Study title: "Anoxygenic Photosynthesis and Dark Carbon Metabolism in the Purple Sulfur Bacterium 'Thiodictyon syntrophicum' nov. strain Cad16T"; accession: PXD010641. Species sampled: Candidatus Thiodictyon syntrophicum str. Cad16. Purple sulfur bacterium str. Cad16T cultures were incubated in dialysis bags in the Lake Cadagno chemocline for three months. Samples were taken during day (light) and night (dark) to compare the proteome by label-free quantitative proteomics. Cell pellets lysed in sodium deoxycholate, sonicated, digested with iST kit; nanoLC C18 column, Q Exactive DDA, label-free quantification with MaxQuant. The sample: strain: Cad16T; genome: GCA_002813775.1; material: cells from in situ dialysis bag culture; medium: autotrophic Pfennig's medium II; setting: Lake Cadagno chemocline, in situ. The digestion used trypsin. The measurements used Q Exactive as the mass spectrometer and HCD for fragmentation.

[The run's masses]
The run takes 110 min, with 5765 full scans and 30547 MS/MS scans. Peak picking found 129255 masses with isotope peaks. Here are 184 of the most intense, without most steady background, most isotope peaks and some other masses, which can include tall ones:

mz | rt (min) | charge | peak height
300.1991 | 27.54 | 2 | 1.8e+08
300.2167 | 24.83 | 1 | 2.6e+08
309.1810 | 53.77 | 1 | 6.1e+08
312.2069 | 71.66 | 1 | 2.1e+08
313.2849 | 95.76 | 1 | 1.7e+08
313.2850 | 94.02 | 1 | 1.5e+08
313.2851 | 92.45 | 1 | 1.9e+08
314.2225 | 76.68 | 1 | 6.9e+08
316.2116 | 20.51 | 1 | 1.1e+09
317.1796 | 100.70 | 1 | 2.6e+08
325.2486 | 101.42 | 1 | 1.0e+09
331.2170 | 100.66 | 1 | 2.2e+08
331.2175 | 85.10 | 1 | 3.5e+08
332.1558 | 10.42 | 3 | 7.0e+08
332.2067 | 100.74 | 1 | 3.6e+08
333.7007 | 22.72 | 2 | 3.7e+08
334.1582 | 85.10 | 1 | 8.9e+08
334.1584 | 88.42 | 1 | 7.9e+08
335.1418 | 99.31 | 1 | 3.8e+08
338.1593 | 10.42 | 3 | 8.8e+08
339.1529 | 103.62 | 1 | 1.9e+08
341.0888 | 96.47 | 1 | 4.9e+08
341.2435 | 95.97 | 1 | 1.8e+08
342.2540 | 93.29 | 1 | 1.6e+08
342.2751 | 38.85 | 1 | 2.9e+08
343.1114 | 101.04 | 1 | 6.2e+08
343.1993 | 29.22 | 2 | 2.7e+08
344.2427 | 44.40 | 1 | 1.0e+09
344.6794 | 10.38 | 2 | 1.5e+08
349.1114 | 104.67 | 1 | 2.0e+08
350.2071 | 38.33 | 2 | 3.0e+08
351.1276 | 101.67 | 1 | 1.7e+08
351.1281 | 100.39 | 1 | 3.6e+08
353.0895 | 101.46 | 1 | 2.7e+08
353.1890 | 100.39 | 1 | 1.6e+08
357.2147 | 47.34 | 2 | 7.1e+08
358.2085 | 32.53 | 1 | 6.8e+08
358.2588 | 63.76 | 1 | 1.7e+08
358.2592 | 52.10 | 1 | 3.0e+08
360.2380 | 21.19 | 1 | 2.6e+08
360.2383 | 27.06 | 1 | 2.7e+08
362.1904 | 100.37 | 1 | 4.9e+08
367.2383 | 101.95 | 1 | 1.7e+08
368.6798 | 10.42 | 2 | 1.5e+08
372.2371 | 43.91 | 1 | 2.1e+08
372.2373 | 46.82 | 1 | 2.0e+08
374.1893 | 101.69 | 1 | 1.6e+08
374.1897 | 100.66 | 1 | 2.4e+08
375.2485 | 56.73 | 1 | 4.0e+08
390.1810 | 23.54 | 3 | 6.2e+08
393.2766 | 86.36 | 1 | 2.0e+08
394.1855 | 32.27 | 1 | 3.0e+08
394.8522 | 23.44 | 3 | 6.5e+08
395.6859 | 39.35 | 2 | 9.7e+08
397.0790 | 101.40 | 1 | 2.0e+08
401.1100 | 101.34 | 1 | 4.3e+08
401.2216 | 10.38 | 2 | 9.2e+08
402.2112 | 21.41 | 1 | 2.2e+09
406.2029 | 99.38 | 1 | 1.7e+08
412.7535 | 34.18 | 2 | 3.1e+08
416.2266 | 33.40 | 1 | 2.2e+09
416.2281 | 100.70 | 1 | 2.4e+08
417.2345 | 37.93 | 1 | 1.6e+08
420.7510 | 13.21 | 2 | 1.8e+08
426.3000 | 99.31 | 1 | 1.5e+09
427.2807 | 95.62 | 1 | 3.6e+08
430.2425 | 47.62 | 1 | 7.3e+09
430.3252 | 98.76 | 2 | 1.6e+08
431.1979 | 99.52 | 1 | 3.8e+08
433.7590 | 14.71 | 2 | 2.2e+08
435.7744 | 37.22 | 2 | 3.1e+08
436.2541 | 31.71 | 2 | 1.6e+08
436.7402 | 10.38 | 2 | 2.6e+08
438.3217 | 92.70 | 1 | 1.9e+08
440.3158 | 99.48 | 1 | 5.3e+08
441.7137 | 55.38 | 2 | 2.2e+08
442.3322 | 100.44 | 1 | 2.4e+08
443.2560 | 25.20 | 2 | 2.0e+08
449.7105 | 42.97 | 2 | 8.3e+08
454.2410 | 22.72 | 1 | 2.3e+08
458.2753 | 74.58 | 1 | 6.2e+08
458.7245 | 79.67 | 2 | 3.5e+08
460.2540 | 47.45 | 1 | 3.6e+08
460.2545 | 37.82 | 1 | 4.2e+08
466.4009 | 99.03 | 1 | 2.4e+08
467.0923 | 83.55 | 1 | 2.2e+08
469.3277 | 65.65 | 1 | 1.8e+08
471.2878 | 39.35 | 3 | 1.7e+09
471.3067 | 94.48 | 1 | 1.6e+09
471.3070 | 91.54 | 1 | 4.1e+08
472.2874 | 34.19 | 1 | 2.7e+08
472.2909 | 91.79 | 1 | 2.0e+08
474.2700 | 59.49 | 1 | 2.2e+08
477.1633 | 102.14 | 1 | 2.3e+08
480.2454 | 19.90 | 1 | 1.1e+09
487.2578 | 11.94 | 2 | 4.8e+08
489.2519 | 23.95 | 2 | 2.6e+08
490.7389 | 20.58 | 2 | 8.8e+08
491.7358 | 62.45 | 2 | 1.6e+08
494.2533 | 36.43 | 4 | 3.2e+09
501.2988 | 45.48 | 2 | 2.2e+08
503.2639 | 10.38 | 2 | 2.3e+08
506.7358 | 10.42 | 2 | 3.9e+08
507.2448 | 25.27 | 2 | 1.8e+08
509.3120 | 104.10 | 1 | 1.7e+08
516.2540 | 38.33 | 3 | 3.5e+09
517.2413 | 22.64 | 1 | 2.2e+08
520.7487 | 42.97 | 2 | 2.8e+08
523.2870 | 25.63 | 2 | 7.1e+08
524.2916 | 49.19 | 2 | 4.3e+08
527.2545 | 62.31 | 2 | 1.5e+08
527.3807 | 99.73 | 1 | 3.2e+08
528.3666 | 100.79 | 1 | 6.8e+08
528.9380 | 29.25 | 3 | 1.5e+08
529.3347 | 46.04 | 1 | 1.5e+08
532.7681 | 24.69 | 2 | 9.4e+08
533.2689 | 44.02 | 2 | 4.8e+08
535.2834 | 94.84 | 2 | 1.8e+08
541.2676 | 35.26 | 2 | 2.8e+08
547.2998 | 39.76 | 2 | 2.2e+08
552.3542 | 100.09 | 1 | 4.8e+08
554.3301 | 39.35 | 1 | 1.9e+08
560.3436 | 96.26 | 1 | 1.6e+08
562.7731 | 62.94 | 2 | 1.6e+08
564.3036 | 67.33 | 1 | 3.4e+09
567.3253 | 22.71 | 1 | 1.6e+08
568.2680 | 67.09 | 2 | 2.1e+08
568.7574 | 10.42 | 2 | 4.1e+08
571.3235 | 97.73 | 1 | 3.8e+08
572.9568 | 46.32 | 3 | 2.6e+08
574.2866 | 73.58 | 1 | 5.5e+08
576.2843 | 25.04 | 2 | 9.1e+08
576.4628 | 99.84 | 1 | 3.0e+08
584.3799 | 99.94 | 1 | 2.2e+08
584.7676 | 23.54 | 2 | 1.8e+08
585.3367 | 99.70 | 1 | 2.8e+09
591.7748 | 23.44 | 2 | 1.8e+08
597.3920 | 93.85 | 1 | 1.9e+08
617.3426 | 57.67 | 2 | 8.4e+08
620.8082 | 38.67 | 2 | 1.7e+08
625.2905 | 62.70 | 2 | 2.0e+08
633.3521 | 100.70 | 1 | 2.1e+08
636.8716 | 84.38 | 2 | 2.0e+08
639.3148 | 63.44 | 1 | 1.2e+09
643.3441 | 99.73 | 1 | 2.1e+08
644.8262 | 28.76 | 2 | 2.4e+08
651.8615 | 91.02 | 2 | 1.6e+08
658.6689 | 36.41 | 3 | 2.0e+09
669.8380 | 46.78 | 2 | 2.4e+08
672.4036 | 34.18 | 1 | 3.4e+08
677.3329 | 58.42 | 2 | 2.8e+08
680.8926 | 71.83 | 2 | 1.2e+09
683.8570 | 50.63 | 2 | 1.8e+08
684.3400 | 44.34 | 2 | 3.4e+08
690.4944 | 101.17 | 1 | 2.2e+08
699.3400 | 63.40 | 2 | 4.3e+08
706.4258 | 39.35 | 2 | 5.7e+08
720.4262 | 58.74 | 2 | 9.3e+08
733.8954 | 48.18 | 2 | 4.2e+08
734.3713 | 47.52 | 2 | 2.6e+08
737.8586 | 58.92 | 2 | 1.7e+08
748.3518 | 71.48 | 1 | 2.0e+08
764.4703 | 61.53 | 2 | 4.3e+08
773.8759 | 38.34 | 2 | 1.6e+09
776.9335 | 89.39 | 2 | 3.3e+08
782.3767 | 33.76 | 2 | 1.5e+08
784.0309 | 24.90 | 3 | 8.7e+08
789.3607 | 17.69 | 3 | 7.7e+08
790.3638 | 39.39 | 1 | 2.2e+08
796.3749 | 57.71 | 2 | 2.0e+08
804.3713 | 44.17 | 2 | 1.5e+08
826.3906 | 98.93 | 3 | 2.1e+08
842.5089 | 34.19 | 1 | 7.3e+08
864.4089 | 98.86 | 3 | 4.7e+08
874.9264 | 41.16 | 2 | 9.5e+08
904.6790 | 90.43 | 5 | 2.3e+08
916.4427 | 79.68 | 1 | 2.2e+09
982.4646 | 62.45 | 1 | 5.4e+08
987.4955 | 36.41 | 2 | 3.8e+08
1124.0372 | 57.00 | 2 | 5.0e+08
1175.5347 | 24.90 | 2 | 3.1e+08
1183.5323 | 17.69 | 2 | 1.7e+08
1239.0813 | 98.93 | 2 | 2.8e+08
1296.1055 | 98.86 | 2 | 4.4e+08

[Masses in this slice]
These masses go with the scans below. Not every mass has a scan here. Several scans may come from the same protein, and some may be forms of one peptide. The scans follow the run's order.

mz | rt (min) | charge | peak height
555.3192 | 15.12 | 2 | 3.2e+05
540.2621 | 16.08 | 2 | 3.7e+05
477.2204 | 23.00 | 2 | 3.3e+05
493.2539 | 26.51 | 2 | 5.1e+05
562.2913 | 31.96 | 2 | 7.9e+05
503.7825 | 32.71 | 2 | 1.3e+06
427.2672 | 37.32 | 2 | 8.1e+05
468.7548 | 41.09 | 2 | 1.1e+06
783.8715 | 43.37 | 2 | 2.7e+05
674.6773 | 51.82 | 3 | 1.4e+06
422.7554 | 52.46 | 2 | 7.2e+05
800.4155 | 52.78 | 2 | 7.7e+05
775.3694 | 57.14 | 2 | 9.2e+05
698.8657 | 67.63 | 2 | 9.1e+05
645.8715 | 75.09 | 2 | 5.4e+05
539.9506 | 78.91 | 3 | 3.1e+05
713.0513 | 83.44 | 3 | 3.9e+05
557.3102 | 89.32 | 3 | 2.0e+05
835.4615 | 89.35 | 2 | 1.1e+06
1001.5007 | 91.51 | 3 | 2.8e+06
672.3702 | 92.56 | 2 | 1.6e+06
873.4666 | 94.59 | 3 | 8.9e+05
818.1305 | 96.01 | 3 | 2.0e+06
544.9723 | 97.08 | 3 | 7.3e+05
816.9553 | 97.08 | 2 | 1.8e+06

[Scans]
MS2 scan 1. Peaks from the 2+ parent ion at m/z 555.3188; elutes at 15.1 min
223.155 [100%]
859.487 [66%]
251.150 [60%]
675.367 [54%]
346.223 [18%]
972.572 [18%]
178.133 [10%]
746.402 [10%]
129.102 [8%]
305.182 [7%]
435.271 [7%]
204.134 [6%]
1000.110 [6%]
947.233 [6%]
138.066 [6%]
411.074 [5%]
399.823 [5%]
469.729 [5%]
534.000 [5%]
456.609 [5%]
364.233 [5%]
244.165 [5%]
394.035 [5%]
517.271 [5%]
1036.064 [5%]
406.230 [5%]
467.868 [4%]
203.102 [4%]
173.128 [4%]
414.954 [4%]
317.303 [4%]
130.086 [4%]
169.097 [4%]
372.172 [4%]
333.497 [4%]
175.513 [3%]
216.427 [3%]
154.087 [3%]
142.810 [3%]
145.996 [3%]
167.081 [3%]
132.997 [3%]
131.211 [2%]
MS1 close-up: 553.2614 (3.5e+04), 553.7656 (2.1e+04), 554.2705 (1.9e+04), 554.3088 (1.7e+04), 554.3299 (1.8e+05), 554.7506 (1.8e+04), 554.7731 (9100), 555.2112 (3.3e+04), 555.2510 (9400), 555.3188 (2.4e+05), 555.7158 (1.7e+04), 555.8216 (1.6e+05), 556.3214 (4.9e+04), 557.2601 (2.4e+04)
Peak assignments: 204.134 is y2 +GK, 305.182 is y3 +T, 406.230 is y4 +T, 675.367 is y7 +PAT, 746.402 is y8 +A, 859.487 is y9 +L, 972.572 is y10 +I, 251.150 is b2 +HI, 364.233 is b3 +L, 435.271 is b4 +A, 129.102 is y1-18, 130.086 is y1-17, 346.223 is b3-18, 223.155 is a2, 169.097 is internal AP, 203.102 is internal TT
Peptide call: HILAPATTTGK 99%

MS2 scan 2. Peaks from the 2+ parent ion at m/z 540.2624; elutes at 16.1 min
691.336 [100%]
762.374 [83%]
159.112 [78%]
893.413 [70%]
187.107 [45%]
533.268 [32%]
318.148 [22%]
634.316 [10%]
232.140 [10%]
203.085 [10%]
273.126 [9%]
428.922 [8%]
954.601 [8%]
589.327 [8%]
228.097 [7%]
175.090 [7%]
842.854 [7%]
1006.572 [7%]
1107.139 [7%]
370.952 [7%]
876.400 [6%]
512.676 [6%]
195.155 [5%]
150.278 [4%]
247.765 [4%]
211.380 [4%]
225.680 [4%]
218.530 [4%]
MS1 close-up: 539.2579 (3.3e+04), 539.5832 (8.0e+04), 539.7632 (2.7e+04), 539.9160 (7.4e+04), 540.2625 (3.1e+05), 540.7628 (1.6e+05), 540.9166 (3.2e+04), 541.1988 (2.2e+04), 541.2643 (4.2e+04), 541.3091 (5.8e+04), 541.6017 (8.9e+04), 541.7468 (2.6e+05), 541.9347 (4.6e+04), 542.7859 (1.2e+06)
Peak assignments: 232.140 is y2 +GR, 533.268 is y5 +ATE, 634.316 is y6 +T, 691.336 is y7 +G, 762.374 is y8 +A, 893.413 is y9 +M, 187.107 is b2 +SV, 318.148 is b3 +M, 159.112 is a2, 175.090 is internal MA-28, 203.085 is internal MA
Peptide call: SVMAGTATEGR 99%

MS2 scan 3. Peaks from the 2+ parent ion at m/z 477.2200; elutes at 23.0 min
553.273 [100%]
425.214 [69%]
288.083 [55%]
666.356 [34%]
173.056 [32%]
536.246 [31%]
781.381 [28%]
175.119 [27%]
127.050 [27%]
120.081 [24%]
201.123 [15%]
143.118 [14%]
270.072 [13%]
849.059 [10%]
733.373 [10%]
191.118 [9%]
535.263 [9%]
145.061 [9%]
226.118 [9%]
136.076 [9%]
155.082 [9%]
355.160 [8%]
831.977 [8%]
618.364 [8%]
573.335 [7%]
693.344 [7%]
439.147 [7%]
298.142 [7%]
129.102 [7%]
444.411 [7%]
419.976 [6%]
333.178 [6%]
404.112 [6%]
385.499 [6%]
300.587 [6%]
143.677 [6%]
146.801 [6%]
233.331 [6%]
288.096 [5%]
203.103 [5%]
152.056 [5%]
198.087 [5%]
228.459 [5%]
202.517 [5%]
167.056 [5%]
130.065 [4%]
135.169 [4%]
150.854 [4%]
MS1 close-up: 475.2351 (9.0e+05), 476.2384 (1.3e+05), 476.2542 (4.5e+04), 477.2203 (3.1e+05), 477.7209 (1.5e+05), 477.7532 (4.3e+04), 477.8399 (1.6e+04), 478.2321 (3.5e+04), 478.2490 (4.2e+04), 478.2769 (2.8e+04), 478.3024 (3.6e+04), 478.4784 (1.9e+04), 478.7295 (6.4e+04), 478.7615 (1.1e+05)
Peak assignments: 175.119 is y1 +R, 425.214 is y3 +SY, 553.273 is y4 +Q, 666.356 is y5 +L, 781.381 is y6 +D, 173.056 is b2 +GD, 288.083 is b3 +D, 535.263 is y4-18, 536.246 is y4-17, 270.072 is b3-18, 145.061 is a2, 136.076 is imm. Y
Peptide call: GDDLQSYR 99%

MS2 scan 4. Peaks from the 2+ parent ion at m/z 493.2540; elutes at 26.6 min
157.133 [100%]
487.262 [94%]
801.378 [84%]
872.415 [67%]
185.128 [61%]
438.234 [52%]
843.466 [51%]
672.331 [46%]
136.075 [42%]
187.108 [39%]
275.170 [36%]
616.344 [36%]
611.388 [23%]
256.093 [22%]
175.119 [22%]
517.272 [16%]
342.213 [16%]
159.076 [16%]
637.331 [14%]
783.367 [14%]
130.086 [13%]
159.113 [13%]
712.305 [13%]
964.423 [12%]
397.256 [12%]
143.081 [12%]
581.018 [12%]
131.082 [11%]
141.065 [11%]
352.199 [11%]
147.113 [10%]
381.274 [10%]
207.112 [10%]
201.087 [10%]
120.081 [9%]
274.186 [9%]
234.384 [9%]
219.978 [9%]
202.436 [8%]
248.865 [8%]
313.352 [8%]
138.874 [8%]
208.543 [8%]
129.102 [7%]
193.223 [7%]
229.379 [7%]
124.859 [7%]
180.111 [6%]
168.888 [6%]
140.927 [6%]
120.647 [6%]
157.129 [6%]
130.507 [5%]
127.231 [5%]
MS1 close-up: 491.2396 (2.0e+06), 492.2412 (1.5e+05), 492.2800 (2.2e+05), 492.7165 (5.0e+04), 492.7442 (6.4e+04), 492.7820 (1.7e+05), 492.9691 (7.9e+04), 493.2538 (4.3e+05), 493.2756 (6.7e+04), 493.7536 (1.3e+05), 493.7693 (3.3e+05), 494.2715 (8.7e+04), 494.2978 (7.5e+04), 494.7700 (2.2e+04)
Peak assignments: 147.113 is y1 +K, 275.170 is y3 +GA, 438.234 is y4 +Y, 672.331 is y6 +AY, 801.378 is y7 +E, 872.415 is y8 +A, 185.128 is b2 +LA, 129.102 is y1-18, 130.086 is y1-17, 783.367 is y7-18, 157.133 is a2, 201.087 is internal AE, 136.075 is imm. Y
Peptide call: LAEAYYGAK 99%

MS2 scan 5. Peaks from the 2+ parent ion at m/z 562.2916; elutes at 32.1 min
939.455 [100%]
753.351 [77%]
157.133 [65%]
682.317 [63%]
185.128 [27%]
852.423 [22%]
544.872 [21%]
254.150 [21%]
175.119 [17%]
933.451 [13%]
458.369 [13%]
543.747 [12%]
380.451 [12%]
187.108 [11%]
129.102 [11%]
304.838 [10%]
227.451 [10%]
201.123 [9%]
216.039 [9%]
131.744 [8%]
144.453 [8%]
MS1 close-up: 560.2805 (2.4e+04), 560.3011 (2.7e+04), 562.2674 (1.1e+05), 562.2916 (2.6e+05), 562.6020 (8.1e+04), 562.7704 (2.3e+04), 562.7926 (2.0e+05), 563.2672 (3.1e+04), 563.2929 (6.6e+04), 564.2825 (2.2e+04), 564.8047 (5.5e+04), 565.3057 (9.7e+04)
Peak assignments: 175.119 is y1 +R, 682.317 is y6, 753.351 is y7 +A, 852.423 is y8 +V, 939.455 is y9 +S, 185.128 is b2 +AI, 254.150 is b3-18, 157.133 is a2, 187.108 is internal SV, 201.123 is internal IS
Peptide call: AISVAGGYTER 99%

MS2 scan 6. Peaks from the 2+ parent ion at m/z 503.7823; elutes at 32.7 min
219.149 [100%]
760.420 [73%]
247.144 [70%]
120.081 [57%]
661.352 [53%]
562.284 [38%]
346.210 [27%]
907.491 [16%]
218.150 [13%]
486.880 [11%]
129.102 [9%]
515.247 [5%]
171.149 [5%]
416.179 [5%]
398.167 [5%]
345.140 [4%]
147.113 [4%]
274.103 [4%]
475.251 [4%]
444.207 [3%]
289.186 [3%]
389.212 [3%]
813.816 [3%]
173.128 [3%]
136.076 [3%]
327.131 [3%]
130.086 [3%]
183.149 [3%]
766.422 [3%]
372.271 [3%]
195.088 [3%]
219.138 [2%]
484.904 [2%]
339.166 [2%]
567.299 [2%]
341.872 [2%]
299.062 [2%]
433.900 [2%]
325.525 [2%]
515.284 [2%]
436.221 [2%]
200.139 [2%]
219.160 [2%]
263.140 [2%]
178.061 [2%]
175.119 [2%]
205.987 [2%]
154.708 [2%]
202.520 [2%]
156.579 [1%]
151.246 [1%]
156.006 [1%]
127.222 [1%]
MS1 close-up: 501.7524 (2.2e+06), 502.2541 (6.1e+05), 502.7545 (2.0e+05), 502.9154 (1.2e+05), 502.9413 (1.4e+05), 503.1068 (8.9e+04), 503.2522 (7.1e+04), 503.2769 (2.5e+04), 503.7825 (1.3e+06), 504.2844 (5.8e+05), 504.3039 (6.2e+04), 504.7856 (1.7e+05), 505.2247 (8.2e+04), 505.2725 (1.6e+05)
Peak assignments: 147.113 is y1 +K, 218.150 is y2 +A, 289.186 is y3 +A, 475.251 is y5 +EG, 562.284 is y6 +S, 760.420 is y8 +VV, 907.491 is y9 +F, 247.144 is b2 +VF, 346.210 is b3 +V, 661.352 is b6 +VSE, 129.102 is y1-18, 130.086 is y1-17, 200.139 is y2-18, 219.149 is a2, 274.103 is internal SEG, 345.140 is internal SEGA, 120.081 is imm. F
Peptide call: VFVVSEGAAK 99%

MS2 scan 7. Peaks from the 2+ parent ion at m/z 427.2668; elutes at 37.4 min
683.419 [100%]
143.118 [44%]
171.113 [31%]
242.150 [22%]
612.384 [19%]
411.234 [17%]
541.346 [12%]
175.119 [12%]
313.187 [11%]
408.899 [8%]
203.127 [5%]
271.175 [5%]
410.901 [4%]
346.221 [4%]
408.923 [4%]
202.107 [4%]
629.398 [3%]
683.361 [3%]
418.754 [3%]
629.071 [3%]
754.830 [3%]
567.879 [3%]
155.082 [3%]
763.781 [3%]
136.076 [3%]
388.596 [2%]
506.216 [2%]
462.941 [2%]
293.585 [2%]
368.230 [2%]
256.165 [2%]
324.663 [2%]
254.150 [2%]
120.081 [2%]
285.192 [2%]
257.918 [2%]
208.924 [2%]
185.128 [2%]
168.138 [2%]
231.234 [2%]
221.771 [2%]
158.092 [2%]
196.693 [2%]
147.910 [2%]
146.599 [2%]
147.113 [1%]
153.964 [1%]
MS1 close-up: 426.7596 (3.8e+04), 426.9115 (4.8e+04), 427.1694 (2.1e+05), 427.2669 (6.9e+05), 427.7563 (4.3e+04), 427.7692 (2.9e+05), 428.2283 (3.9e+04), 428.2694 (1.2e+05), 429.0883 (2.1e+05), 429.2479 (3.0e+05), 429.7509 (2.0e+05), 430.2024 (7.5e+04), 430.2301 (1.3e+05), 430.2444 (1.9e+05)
Peak assignments: 175.119 is y1 +R, 541.346 is y5, 271.175 is y5(2+), 612.384 is y6 +A, 683.419 is y7 +A, 171.113 is b2 +AV, 242.150 is b3 +A, 313.187 is b4 +A, 158.092 is y1-17, 411.234 is y4-17, 143.118 is a2, 285.192 is a4, 418.754 is precursor-17(2+), 155.082 is internal PG, 185.128 is internal AI, 254.150 is internal PGV, 256.165 is internal AAI
Peptide call: AVAAIPGVR 98%

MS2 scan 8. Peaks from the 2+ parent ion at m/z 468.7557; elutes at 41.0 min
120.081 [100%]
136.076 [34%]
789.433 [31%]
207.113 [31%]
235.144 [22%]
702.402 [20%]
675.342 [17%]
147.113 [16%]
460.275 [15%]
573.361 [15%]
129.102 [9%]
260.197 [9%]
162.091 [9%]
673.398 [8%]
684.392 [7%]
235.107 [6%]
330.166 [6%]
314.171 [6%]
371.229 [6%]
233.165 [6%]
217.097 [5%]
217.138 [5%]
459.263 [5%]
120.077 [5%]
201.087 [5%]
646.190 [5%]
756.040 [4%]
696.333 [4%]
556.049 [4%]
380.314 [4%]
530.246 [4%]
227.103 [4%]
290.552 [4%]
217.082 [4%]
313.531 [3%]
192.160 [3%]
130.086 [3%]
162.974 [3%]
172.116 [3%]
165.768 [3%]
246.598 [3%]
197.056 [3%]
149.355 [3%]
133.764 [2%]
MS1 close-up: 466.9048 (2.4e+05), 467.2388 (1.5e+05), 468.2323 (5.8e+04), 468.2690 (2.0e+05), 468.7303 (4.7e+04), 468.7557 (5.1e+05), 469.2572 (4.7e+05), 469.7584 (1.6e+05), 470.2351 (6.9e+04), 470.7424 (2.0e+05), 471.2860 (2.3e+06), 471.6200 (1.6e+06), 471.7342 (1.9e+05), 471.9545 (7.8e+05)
Peak assignments: 147.113 is y1 +K, 260.197 is y2 +I, 460.275 is y4 +AE, 573.361 is y5 +I, 702.402 is y6 +E, 789.433 is y7 +S, 235.107 is b2 +FS, 129.102 is y1-18, 130.086 is y1-17, 371.229 is y3-18, 684.392 is y6-18, 217.097 is b2-18, 207.113 is a2, 201.087 is internal AE, 217.082 is internal SE, 314.171 is internal EIA, 330.166 is internal SEI, 120.081 is imm. F
Peptide call: FSEIAEIK 99%

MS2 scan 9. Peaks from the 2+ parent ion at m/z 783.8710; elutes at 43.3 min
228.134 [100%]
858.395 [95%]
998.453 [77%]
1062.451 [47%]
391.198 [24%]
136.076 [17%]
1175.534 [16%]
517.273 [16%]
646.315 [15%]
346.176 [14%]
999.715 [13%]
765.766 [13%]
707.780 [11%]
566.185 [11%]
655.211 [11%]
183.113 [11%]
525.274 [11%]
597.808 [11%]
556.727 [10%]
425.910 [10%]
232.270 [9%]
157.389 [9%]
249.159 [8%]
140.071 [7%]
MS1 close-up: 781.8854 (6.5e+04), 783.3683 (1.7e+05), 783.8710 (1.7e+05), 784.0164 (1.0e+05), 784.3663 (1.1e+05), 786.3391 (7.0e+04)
Peak assignments: 517.273 is y5, 646.315 is y6 +E, 858.395 is y8 +PD, 1062.451 is y10 +GM(+15.99), 1175.534 is y11 +I, 228.134 is b2 +IN, 391.198 is b3 +Y, 998.453 is y10-64, 136.076 is imm. Y
Peptide call: INYIGM(+15.99)PDEAAAER picked at isotope +1 90%

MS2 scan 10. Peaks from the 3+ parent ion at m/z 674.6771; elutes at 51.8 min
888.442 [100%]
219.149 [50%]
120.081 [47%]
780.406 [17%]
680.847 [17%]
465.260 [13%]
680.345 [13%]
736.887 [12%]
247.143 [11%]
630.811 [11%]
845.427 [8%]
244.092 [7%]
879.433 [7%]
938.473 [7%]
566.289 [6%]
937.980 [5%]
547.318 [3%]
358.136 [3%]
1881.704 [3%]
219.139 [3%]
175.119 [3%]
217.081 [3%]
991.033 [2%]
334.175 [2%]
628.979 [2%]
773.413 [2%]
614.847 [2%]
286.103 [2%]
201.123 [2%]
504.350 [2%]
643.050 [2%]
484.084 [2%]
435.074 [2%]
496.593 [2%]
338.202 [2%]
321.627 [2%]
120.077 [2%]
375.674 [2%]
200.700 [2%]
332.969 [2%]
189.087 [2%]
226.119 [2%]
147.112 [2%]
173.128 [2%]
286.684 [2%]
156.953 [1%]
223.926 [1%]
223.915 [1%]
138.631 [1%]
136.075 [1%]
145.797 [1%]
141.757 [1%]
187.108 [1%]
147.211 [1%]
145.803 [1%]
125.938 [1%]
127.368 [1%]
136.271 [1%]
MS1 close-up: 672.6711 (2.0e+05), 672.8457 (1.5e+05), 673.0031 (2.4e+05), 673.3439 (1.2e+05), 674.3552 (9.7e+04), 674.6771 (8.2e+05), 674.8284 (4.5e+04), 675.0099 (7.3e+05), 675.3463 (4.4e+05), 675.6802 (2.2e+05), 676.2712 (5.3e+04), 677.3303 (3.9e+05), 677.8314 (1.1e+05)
Peak assignments: 175.119 is y1 +R, 547.318 is y5, 773.413 is y7 +PE, 465.260 is y8(2+) +R, 566.289 is y10(2+) +SD, 630.811 is y11(2+) +E, 680.345 is y12(2+) +V, 736.887 is y13(2+) +L, 780.406 is y14(2+) +S, 888.442 is y16(2+) +SE, 937.980 is y17(2+) +V, 247.143 is b2 +FV, 334.175 is b3 +S, 879.433 is y16-18(2+), 219.149 is a2, 173.128 is internal SL-28, 187.108 is internal VS, 189.087 is internal TS, 201.123 is internal SL, 217.081 is internal SE, 120.081 is imm. F, 680.847 is y12(2+) 13C
Peptide call: FVSESLVESDRPELTSAR 99%

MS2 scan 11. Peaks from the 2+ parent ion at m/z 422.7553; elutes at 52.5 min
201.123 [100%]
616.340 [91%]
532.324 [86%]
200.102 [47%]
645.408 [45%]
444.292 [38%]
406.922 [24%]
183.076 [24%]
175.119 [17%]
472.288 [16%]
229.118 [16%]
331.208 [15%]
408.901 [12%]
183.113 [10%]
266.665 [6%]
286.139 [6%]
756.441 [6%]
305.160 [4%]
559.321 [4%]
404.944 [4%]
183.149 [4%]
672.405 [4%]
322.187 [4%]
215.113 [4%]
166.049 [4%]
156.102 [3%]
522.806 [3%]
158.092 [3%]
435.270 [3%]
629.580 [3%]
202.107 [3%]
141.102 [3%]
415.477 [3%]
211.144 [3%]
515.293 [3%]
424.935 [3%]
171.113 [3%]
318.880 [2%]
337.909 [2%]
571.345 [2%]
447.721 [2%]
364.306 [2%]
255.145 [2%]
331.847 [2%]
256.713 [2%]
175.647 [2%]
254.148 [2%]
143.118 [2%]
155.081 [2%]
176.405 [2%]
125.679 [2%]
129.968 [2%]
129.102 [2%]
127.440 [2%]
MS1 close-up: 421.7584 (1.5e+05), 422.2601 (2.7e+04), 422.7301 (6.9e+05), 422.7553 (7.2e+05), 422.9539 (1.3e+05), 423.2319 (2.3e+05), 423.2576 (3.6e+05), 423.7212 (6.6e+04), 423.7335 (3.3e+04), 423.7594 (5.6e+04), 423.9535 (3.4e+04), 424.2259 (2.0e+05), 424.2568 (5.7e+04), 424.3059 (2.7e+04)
Peak assignments: 175.119 is y1 +R, 322.187 is y2 +F, 435.270 is y3 +I, 532.324 is y4 +P, 266.665 is y4(2+), 645.408 is y5 +L, 200.102 is b2 +AQ, 158.092 is y1-17, 305.160 is y2-17, 515.293 is y4-17, 756.441 is y6-17, 183.076 is b2-17
Peptide call: AQLPIFR 99%
Further peaks fit a co-eluting peptide: DLGDIVGR [z=2] - 229.118 is b2, 286.139 is b3, 331.208 is y3, 444.292 is y4, 559.321 is y5, 616.340 is y6

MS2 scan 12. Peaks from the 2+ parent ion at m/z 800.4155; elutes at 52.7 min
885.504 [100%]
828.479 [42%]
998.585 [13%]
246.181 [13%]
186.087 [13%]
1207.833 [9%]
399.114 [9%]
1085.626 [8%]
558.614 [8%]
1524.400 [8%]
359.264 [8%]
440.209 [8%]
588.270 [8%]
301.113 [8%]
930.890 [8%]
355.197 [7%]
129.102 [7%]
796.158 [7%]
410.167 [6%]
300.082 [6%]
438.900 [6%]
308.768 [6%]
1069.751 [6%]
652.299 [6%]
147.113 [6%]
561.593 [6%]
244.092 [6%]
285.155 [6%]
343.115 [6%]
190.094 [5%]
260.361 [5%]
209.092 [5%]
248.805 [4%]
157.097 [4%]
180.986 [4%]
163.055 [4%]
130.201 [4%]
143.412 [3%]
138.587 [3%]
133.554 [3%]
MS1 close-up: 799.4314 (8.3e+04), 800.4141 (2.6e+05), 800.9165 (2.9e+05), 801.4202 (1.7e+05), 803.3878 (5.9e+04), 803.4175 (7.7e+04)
Peak assignments: 147.113 is y1 +K, 246.181 is y2 +V, 359.264 is y3 +I, 828.479 is y8, 885.504 is y9 +G, 998.585 is y10 +I, 1085.626 is y11 +S, 157.097 is b2 +VG, 285.155 is b3 +Q, 129.102 is a2, 186.087 is internal GQ, 244.092 is internal QD, 301.113 is internal GQD, 355.197 is internal SIGP
Peptide call: VGQDDSIGPGDTVIVK 99%

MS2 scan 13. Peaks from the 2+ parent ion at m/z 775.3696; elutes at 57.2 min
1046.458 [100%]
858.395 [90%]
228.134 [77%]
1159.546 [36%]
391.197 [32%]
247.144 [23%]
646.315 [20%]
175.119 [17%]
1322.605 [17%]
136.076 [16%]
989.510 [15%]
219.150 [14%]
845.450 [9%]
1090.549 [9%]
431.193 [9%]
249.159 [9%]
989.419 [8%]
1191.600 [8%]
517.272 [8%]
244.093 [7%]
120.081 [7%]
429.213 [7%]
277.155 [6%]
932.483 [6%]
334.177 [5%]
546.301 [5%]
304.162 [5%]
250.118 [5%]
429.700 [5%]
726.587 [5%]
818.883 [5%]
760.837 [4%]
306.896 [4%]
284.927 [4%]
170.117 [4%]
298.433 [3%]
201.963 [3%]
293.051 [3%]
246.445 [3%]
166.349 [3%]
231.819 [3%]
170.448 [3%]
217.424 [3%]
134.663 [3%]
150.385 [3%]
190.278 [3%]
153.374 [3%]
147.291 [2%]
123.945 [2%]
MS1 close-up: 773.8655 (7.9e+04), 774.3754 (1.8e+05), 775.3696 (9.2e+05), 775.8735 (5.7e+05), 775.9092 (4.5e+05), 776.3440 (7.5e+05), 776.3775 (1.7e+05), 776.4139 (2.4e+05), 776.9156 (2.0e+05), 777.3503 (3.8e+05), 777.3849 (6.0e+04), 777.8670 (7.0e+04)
Peak assignments: 175.119 is y1 +R, 304.162 is y2 +E, 517.272 is y5 +AAA, 646.315 is y6 +E, 858.395 is y8 +PD, 429.700 is y8(2+), 1046.458 is y10 +GM, 1159.546 is y11 +I, 1322.605 is y12 +Y, 228.134 is b2 +IN, 391.197 is b3 +Y, 429.213 is y4-17, 249.159 is internal YI-28, 277.155 is internal YI, 334.177 is internal YIG, 136.076 is imm. Y
Peptide call: INYIGMPDEAAAER 99%
Further peaks fit a co-eluting peptide: VFLTTGSGEITVNGR [z=2] - 247.144 is b2, 546.301 is y5, 845.450 is y8, 932.483 is y9, 1090.549 is y11, 1191.600 is y12

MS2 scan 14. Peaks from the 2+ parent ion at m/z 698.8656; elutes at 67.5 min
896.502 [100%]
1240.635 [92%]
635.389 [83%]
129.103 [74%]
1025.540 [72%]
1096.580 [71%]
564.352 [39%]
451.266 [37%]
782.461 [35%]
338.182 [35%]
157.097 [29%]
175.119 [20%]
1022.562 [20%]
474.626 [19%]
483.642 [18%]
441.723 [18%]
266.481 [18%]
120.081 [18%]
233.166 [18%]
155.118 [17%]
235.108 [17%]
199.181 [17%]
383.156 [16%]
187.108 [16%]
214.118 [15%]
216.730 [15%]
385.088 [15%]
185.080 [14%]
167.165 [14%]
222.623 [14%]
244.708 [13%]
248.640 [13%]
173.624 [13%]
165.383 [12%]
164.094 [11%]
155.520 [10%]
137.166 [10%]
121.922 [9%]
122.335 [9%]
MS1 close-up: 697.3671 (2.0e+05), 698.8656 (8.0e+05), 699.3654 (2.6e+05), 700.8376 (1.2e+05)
Peak assignments: 175.119 is y1 +R, 338.182 is y2 +Y, 451.266 is y3 +L, 564.352 is y4 +L, 635.389 is y5 +A, 782.461 is y6 +F, 896.502 is y7 +N, 1025.540 is y8 +E, 1096.580 is y9 +A, 1240.635 is y11 +GS, 157.097 is b2 +GV, 214.118 is b3 +G, 129.103 is a2, 120.081 is imm. F
Peptide call: GVGSAENFALLYR 99%

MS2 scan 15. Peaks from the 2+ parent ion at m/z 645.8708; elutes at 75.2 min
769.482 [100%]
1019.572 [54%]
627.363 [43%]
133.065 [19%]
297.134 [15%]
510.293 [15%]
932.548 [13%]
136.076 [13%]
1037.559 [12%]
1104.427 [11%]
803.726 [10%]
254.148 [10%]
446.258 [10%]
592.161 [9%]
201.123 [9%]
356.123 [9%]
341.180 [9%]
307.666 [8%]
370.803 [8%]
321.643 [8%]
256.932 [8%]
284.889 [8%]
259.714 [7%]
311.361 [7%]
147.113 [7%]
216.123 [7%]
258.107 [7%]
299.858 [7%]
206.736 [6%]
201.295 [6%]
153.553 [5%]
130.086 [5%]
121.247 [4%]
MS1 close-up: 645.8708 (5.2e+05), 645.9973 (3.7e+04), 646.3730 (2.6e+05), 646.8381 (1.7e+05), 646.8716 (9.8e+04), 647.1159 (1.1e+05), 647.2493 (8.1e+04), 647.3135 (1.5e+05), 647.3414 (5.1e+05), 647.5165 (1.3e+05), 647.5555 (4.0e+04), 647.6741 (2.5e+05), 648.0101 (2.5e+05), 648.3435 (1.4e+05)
Peak assignments: 147.113 is y1 +K, 446.258 is y4 +GEL, 769.482 is y7 +PLL, 932.548 is y8 +Y, 1019.572 is y9 +S, 510.293 is y9(2+), 130.086 is y1-17, 254.148 is b3-18, 341.180 is b4-18, 201.123 is internal IS, 136.076 is imm. Y
Peptide call: GTISYPLLGELK 90%

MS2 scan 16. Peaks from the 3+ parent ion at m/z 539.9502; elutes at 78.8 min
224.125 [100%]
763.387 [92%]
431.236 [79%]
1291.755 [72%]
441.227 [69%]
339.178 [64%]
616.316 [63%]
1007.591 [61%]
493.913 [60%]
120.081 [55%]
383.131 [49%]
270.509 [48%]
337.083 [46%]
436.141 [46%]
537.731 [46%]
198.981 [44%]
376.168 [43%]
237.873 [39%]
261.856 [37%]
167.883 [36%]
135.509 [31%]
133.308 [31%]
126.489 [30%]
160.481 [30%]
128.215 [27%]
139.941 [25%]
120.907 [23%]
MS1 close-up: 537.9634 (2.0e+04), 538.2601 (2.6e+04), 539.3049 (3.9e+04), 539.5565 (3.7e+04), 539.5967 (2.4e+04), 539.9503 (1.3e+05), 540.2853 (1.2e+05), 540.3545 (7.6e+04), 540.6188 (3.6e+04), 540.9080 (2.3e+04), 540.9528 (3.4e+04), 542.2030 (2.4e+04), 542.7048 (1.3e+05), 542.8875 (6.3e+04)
Peak assignments: 431.236 is y4, 616.316 is y6 +NA, 763.387 is y7 +F, 120.081 is imm. F
Peptide call: AESIVNQIFNAAGQR 60%

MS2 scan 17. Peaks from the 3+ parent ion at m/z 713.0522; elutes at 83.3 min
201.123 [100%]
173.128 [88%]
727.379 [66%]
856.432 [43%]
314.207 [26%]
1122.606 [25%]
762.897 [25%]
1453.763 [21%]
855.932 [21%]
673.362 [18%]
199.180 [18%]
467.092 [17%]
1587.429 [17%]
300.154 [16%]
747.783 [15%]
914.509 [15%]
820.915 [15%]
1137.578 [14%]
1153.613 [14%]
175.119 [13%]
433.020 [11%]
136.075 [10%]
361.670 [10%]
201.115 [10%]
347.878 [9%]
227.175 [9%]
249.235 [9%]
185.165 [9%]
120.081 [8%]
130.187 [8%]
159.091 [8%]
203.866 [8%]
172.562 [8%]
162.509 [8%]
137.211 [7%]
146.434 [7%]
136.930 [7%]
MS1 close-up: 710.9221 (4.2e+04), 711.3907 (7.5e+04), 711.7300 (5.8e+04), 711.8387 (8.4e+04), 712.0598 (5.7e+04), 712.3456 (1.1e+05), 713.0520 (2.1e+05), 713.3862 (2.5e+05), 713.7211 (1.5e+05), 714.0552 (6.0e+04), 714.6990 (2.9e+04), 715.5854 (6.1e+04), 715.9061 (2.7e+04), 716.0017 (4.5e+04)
Peak assignments: 175.119 is y1 +R, 673.362 is y6, 914.509 is y8 +QL, 1122.606 is y10 +AH, 1453.763 is y13 +PAY, 727.379 is y13(2+), 762.897 is y14(2+) +A, 855.932 is y16(2+) +AD, 201.123 is b2 +TV, 314.207 is b3 +L, 173.128 is a2, 199.180 is internal LL-28, 227.175 is internal LL, 300.154 is internal LAD, 136.075 is imm. Y
Peptide call: TVLLADAPAYAHQLAENIAR 90%

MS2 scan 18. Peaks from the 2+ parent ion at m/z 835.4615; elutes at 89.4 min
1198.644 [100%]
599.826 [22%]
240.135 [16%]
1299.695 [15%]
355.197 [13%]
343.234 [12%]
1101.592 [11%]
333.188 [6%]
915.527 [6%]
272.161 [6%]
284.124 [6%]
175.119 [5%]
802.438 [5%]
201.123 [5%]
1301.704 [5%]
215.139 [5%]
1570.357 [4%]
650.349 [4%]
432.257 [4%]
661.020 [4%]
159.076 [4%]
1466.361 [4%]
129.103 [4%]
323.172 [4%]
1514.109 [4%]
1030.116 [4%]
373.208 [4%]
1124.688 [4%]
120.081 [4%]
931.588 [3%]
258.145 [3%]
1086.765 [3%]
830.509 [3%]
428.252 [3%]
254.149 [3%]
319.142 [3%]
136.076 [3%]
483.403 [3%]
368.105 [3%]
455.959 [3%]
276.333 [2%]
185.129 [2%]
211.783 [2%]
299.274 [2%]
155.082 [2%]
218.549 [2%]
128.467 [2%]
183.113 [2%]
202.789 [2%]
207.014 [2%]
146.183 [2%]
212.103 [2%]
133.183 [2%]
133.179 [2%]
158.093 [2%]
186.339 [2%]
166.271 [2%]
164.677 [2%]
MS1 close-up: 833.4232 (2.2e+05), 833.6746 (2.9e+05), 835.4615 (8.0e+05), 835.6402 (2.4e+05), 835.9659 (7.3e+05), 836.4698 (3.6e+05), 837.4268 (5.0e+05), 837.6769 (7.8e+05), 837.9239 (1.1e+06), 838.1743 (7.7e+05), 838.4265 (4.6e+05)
Peak assignments: 175.119 is y1 +R, 333.188 is y3 +TG, 432.257 is y4 +V, 802.438 is y7 +EQL, 915.527 is y8 +L, 1101.592 is y10 +GE, 1198.644 is y11 +P, 599.826 is y11(2+), 1299.695 is y12 +T, 650.349 is y12(2+), 201.123 is b2 +VT, 258.145 is b3 +G, 158.093 is y1-17, 183.113 is b2-18, 240.135 is b3-18, 155.082 is internal PG, 159.076 is internal TG, 215.139 is internal LT, 254.149 is internal TGL-18, 272.161 is internal TGL, 284.124 is internal PGE, 373.208 is internal TGLT
Peptide call: VTGLTPGELEQLVTGR 99%

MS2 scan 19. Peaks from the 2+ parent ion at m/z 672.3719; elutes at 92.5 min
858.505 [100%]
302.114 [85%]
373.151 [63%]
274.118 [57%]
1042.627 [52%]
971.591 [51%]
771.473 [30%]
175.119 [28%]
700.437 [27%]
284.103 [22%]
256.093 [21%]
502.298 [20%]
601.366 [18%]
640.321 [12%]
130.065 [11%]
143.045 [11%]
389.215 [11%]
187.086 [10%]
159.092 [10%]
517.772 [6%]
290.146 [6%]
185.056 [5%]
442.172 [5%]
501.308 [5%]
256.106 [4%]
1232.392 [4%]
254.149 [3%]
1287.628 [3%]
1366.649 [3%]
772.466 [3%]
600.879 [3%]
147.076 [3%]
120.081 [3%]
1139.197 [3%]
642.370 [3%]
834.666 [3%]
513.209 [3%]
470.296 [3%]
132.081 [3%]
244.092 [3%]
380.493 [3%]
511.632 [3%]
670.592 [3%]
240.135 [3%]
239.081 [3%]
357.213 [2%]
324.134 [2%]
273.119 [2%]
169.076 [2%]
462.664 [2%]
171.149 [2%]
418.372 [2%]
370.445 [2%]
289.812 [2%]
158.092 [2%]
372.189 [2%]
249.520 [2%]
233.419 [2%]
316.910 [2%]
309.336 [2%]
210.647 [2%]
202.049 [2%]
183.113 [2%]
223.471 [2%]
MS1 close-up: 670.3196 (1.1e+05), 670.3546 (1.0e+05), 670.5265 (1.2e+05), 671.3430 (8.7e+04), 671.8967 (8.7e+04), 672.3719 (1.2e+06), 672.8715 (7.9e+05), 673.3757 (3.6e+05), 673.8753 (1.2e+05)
Peak assignments: 175.119 is y1 +R, 290.146 is y2 +D, 389.215 is y3 +V, 502.298 is y4 +L, 601.366 is y5 +V, 700.437 is y6 +V, 771.473 is y7 +A, 858.505 is y8 +S, 971.591 is y9 +L, 1042.627 is y10 +A, 302.114 is b2 +DW, 373.151 is b3 +A, 158.092 is y1-17, 273.119 is y2-17, 372.189 is y3-17, 284.103 is b2-18, 274.118 is a2, 357.213 is internal SAVV, 159.092 is imm. W
Peptide call: DWALSAVVLVDR 99%

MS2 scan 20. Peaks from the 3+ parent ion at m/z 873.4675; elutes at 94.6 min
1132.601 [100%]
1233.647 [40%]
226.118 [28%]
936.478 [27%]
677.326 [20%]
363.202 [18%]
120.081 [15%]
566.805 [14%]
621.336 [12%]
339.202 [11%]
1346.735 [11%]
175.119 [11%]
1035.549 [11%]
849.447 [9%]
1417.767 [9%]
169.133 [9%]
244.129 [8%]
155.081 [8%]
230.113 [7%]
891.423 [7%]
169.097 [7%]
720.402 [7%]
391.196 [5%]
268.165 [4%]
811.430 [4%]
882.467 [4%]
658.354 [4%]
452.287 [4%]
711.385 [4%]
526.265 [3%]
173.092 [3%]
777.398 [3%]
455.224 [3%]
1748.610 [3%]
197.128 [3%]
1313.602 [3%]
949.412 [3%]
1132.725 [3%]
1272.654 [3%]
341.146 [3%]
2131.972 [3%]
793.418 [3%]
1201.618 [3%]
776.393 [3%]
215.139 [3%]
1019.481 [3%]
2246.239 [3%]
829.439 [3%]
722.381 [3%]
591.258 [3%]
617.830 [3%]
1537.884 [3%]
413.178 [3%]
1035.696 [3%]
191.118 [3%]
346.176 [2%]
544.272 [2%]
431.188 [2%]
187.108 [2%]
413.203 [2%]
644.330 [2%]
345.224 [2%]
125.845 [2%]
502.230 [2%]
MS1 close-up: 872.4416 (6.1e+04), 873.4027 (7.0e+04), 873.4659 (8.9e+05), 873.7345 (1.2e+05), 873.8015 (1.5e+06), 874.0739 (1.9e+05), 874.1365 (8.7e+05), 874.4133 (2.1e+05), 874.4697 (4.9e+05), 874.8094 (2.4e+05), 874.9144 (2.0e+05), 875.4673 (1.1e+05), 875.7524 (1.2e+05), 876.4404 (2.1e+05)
Peak assignments: 175.119 is y1 +R, 345.224 is y3 +AV, 621.336 is y5 +FE, 720.402 is y6 +V, 849.447 is y7 +E, 936.478 is y8 +S, 1035.549 is y9 +V, 1132.601 is y10 +P, 566.805 is y10(2+), 1233.647 is y11 +T, 1346.735 is y12 +I, 1417.767 is y13 +A, 173.092 is b2 +AT, 244.129 is b3 +A, 391.196 is b4 +F, 658.354 is b7 +PAV, 1201.618 is b14, 1272.654 is b15 +A, 155.081 is b2-18, 226.118 is b3-18, 711.385 is b8-18, 363.202 is a4, 169.097 is internal PA, 169.133 is internal PV-28, 187.108 is internal VS, 197.128 is internal PV, 215.139 is internal IT, 230.113 is internal SAA, 268.165 is internal PAV, 339.202 is internal PAVA, 413.203 is internal PVSE, 452.287 is internal PAVAL, 120.081 is imm. F
Peptide call: ATAFPAVALSGGSAAITPVSEVFEAVR 99%

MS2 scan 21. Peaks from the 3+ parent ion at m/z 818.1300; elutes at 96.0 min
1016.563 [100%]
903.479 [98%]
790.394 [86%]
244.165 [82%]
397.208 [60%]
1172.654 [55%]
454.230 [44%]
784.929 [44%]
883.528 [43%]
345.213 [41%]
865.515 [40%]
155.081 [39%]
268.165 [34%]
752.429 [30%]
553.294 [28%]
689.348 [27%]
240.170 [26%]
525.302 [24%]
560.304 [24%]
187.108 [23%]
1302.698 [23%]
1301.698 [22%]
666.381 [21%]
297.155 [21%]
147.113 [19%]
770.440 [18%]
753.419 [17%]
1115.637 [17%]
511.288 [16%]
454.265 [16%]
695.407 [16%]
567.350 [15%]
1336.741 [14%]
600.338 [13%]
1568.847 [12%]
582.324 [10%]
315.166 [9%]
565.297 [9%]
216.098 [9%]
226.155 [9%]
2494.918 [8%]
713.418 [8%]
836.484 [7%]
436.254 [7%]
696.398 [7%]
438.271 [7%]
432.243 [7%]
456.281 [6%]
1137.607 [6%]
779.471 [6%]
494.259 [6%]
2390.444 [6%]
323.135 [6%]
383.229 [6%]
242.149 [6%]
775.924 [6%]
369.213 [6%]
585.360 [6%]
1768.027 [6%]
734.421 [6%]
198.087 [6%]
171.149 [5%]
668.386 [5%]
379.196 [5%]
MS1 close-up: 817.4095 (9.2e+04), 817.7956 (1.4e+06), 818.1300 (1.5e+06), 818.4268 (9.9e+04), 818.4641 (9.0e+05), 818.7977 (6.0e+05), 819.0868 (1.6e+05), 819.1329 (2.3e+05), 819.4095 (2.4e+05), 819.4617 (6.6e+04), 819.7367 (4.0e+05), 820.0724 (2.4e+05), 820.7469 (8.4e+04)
Peak assignments: 147.113 is y1 +K, 244.165 is y2 +P, 345.213 is y3 +T, 432.243 is y4 +S, 560.304 is y5 +Q, 689.348 is y6 +E, 790.394 is y7 +T, 903.479 is y8 +L, 1016.563 is y9 +L, 1115.637 is y10 +V, 1172.654 is y11 +G, 1301.698 is y12 +E, 1568.847 is y15 +PGL, 784.929 is y15(2+), 216.098 is b2 +QS, 315.166 is b3 +V, 600.338 is b6 +LTA, 713.418 is b7 +L, 770.440 is b8 +G, 883.528 is b9 +L, 1336.741 is b14, 226.155 is y2-18, 775.924 is y15-18(2+), 198.087 is b2-18, 297.155 is b3-18, 511.288 is b5-18, 582.324 is b6-18, 695.407 is b7-18, 696.398 is b7-17, 752.429 is b8-18, 753.419 is b8-17, 865.515 is b9-18, 155.081 is internal PG, 187.108 is internal SV, 242.149 is internal ALG, 268.165 is internal GLP, 397.208 is internal PGLE, 454.230 is internal PGLEG, 553.294 is internal PGLEGV, 1302.698 is y12 13C
Peptide call: QSVLTALGLPGLEGVLLTEQSTPK picked at isotope +1 99%

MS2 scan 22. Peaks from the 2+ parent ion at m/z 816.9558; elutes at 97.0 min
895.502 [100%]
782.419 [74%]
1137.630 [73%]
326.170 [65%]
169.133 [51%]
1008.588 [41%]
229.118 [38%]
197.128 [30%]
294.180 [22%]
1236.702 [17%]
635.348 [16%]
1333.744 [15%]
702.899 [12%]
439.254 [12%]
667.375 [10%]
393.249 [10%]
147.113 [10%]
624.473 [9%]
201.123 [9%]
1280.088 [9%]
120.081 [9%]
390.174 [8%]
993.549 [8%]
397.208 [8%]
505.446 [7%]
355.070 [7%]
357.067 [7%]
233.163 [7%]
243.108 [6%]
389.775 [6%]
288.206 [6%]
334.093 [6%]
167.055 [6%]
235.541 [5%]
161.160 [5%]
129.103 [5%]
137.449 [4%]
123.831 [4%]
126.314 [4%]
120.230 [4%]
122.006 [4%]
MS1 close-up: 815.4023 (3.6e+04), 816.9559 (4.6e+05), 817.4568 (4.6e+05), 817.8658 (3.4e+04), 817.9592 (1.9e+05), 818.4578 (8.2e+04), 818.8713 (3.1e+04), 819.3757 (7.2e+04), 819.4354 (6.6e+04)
Peak assignments: 147.113 is y1 +K, 294.180 is y2 +F, 393.249 is y3 +V, 635.348 is y5 +NQ, 782.419 is y6 +F, 895.502 is y7 +L, 1008.588 is y8 +I, 1137.630 is y9 +E, 1236.702 is y10 +V, 1333.744 is y11 +P, 667.375 is y11(2+), 702.899 is y12(2+) +A, 229.118 is b2 +LD, 397.208 is b4 +AP, 129.103 is y1-18, 201.123 is a2, 169.133 is internal PV-28, 197.128 is internal PV, 243.108 is internal NQ, 326.170 is internal PVE, 390.174 is internal FNQ, 439.254 is internal PVEI, 120.081 is imm. F
Peptide call: LDAPVEILFNQVFK 99%

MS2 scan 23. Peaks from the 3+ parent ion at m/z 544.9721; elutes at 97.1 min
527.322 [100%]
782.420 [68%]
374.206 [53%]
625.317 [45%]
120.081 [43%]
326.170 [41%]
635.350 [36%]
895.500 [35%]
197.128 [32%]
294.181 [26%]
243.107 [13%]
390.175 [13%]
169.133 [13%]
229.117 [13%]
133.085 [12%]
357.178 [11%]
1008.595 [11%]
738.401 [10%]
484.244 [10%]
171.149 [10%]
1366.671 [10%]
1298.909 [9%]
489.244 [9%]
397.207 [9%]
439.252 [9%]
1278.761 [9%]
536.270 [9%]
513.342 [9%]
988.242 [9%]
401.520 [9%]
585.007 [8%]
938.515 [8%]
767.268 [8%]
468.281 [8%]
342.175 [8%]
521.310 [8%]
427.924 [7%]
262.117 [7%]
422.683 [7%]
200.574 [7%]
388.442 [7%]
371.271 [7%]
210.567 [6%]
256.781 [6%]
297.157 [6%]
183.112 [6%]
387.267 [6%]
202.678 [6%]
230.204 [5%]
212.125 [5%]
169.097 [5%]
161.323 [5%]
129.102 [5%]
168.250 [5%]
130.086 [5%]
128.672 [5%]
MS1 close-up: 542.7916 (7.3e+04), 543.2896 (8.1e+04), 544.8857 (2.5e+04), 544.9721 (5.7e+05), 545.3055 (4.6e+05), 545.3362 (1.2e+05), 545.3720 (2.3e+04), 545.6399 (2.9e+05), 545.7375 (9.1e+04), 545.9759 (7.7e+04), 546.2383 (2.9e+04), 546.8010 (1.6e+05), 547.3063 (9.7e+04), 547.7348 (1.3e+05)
Same neutral mass as scan 22, in a different charge state and at about the same time. The peaks in common include scan 22's b2, b4, y2, y5, y6, y7 and y8.
Peak assignments: 294.181 is y2 +FK, 197.128 is y3(2+) +V, 521.310 is y4 +Q, 635.350 is y5 +N, 782.420 is y6 +F, 895.500 is y7 +L, 1008.595 is y8 +I, 229.117 is b2 +LD, 397.207 is b4 +AP, 625.317 is b6 +VE, 738.401 is b7 +I, 129.102 is y1-18, 130.086 is y1-17, 326.170 is internal PVE, 342.175 is internal NQV, 390.175 is internal FNQ, 439.252 is internal PVEI, 489.244 is internal FNQV, 120.081 is imm. F
Peptide call: LDAPVEILFNQVFK 99%

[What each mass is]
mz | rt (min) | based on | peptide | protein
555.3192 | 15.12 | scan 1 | HILAPATTTGK | Electron transfer flavoprotein subunit alpha (A0A2K8U4S9)
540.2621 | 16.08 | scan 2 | SVMAGTATEGR | Uncharacterized protein (A0A2K8UAF3)
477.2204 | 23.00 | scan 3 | GDDLQSYR | Capsular biosynthesis protein (A0A2K8UHB7)
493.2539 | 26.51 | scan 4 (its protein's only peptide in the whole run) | LAEAYYGAK | FimV N-terminal domain-containing protein (A0A2K8U773) (rests on one peptide)
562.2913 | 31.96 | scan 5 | AISVAGGYTER | Capsular biosynthesis protein (A0A2K8UHB7)
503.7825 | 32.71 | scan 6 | VFVVSEGAAK | Capsular biosynthesis protein (A0A2K8UHB7)
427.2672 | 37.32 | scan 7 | AVAAIPGVR | Electron transfer flavoprotein subunit alpha (A0A2K8U4S9)
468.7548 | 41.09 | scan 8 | FSEIAEIK | Uncharacterized protein (A0A2K8UAF3)
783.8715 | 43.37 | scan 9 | INYIGM(+15.99)PDEAAAER picked at isotope +1 | Uncharacterized protein (A0A2K8UAF3)
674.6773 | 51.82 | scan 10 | FVSESLVESDRPELTSAR | Electron transfer flavoprotein subunit alpha (A0A2K8U4S9)
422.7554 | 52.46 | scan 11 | AQLPIFR | Uncharacterized protein (A0A2K8UAF3)
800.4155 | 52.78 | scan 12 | VGQDDSIGPGDTVIVK | Capsular biosynthesis protein (A0A2K8UHB7)
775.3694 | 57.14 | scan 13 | INYIGMPDEAAAER | Uncharacterized protein (A0A2K8UAF3)
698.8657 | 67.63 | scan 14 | GVGSAENFALLYR | Electron transfer flavoprotein subunit alpha (A0A2K8U4S9)
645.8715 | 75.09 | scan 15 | GTISYPLLGELK | Capsular biosynthesis protein (A0A2K8UHB7)
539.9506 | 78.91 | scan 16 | AESIVNQIFNAAGQR (uncertain) | Uncharacterized protein (A0A2K8UAF3), if the peptide is right
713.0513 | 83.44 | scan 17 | TVLLADAPAYAHQLAENIAR | Electron transfer flavoprotein subunit alpha (A0A2K8U4S9)
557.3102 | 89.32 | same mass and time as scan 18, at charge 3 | VTGLTPGELEQLVTGR | Capsular biosynthesis protein (A0A2K8UHB7)
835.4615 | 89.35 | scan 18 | VTGLTPGELEQLVTGR | Capsular biosynthesis protein (A0A2K8UHB7)
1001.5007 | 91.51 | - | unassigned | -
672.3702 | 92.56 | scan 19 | DWALSAVVLVDR | Uncharacterized protein (A0A2K8UAF3)
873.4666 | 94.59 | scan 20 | ATAFPAVALSGGSAAITPVSEVFEAVR | Electron transfer flavoprotein subunit alpha (A0A2K8U4S9)
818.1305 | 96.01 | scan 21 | QSVLTALGLPGLEGVLLTEQSTPK picked at isotope +1 | Uncharacterized protein (A0A2K8UAF3)
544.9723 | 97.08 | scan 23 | LDAPVEILFNQVFK | Uncharacterized protein (A0A2K8UAF3)
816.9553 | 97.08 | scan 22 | LDAPVEILFNQVFK | Uncharacterized protein (A0A2K8UAF3)

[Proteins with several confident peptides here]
- Scans 1, 7, 10, 14, 17 and 20: 6 peptides of Electron transfer flavoprotein subunit alpha (THSYN_06235, A0A2K8U4S9, Candidatus Thiodictyon). These scans cover residues 47-75, 86-96, 149-175, 178-195 and 203-215 of its 309 residues.
- Scans 2, 8, 9, 11, 13, 19, 21, 22 and 23: 7 peptides of Uncharacterized protein (THSYN_14540, A0A2K8UAF3, Candidatus Thiodictyon). These scans cover residues 33-40, 138-180, 183-196, 204-217 and 220-230 of its 258 residues. Scan 16 may belong here too.
- Scans 3, 5, 6, 12, 15 and 18: 6 peptides of Capsular biosynthesis protein (THSYN_24190, A0A2K8UHB7, Candidatus Thiodictyon). These scans cover residues 17-24, 51-78, 122-132, 138-147 and 152-167 of its 171 residues.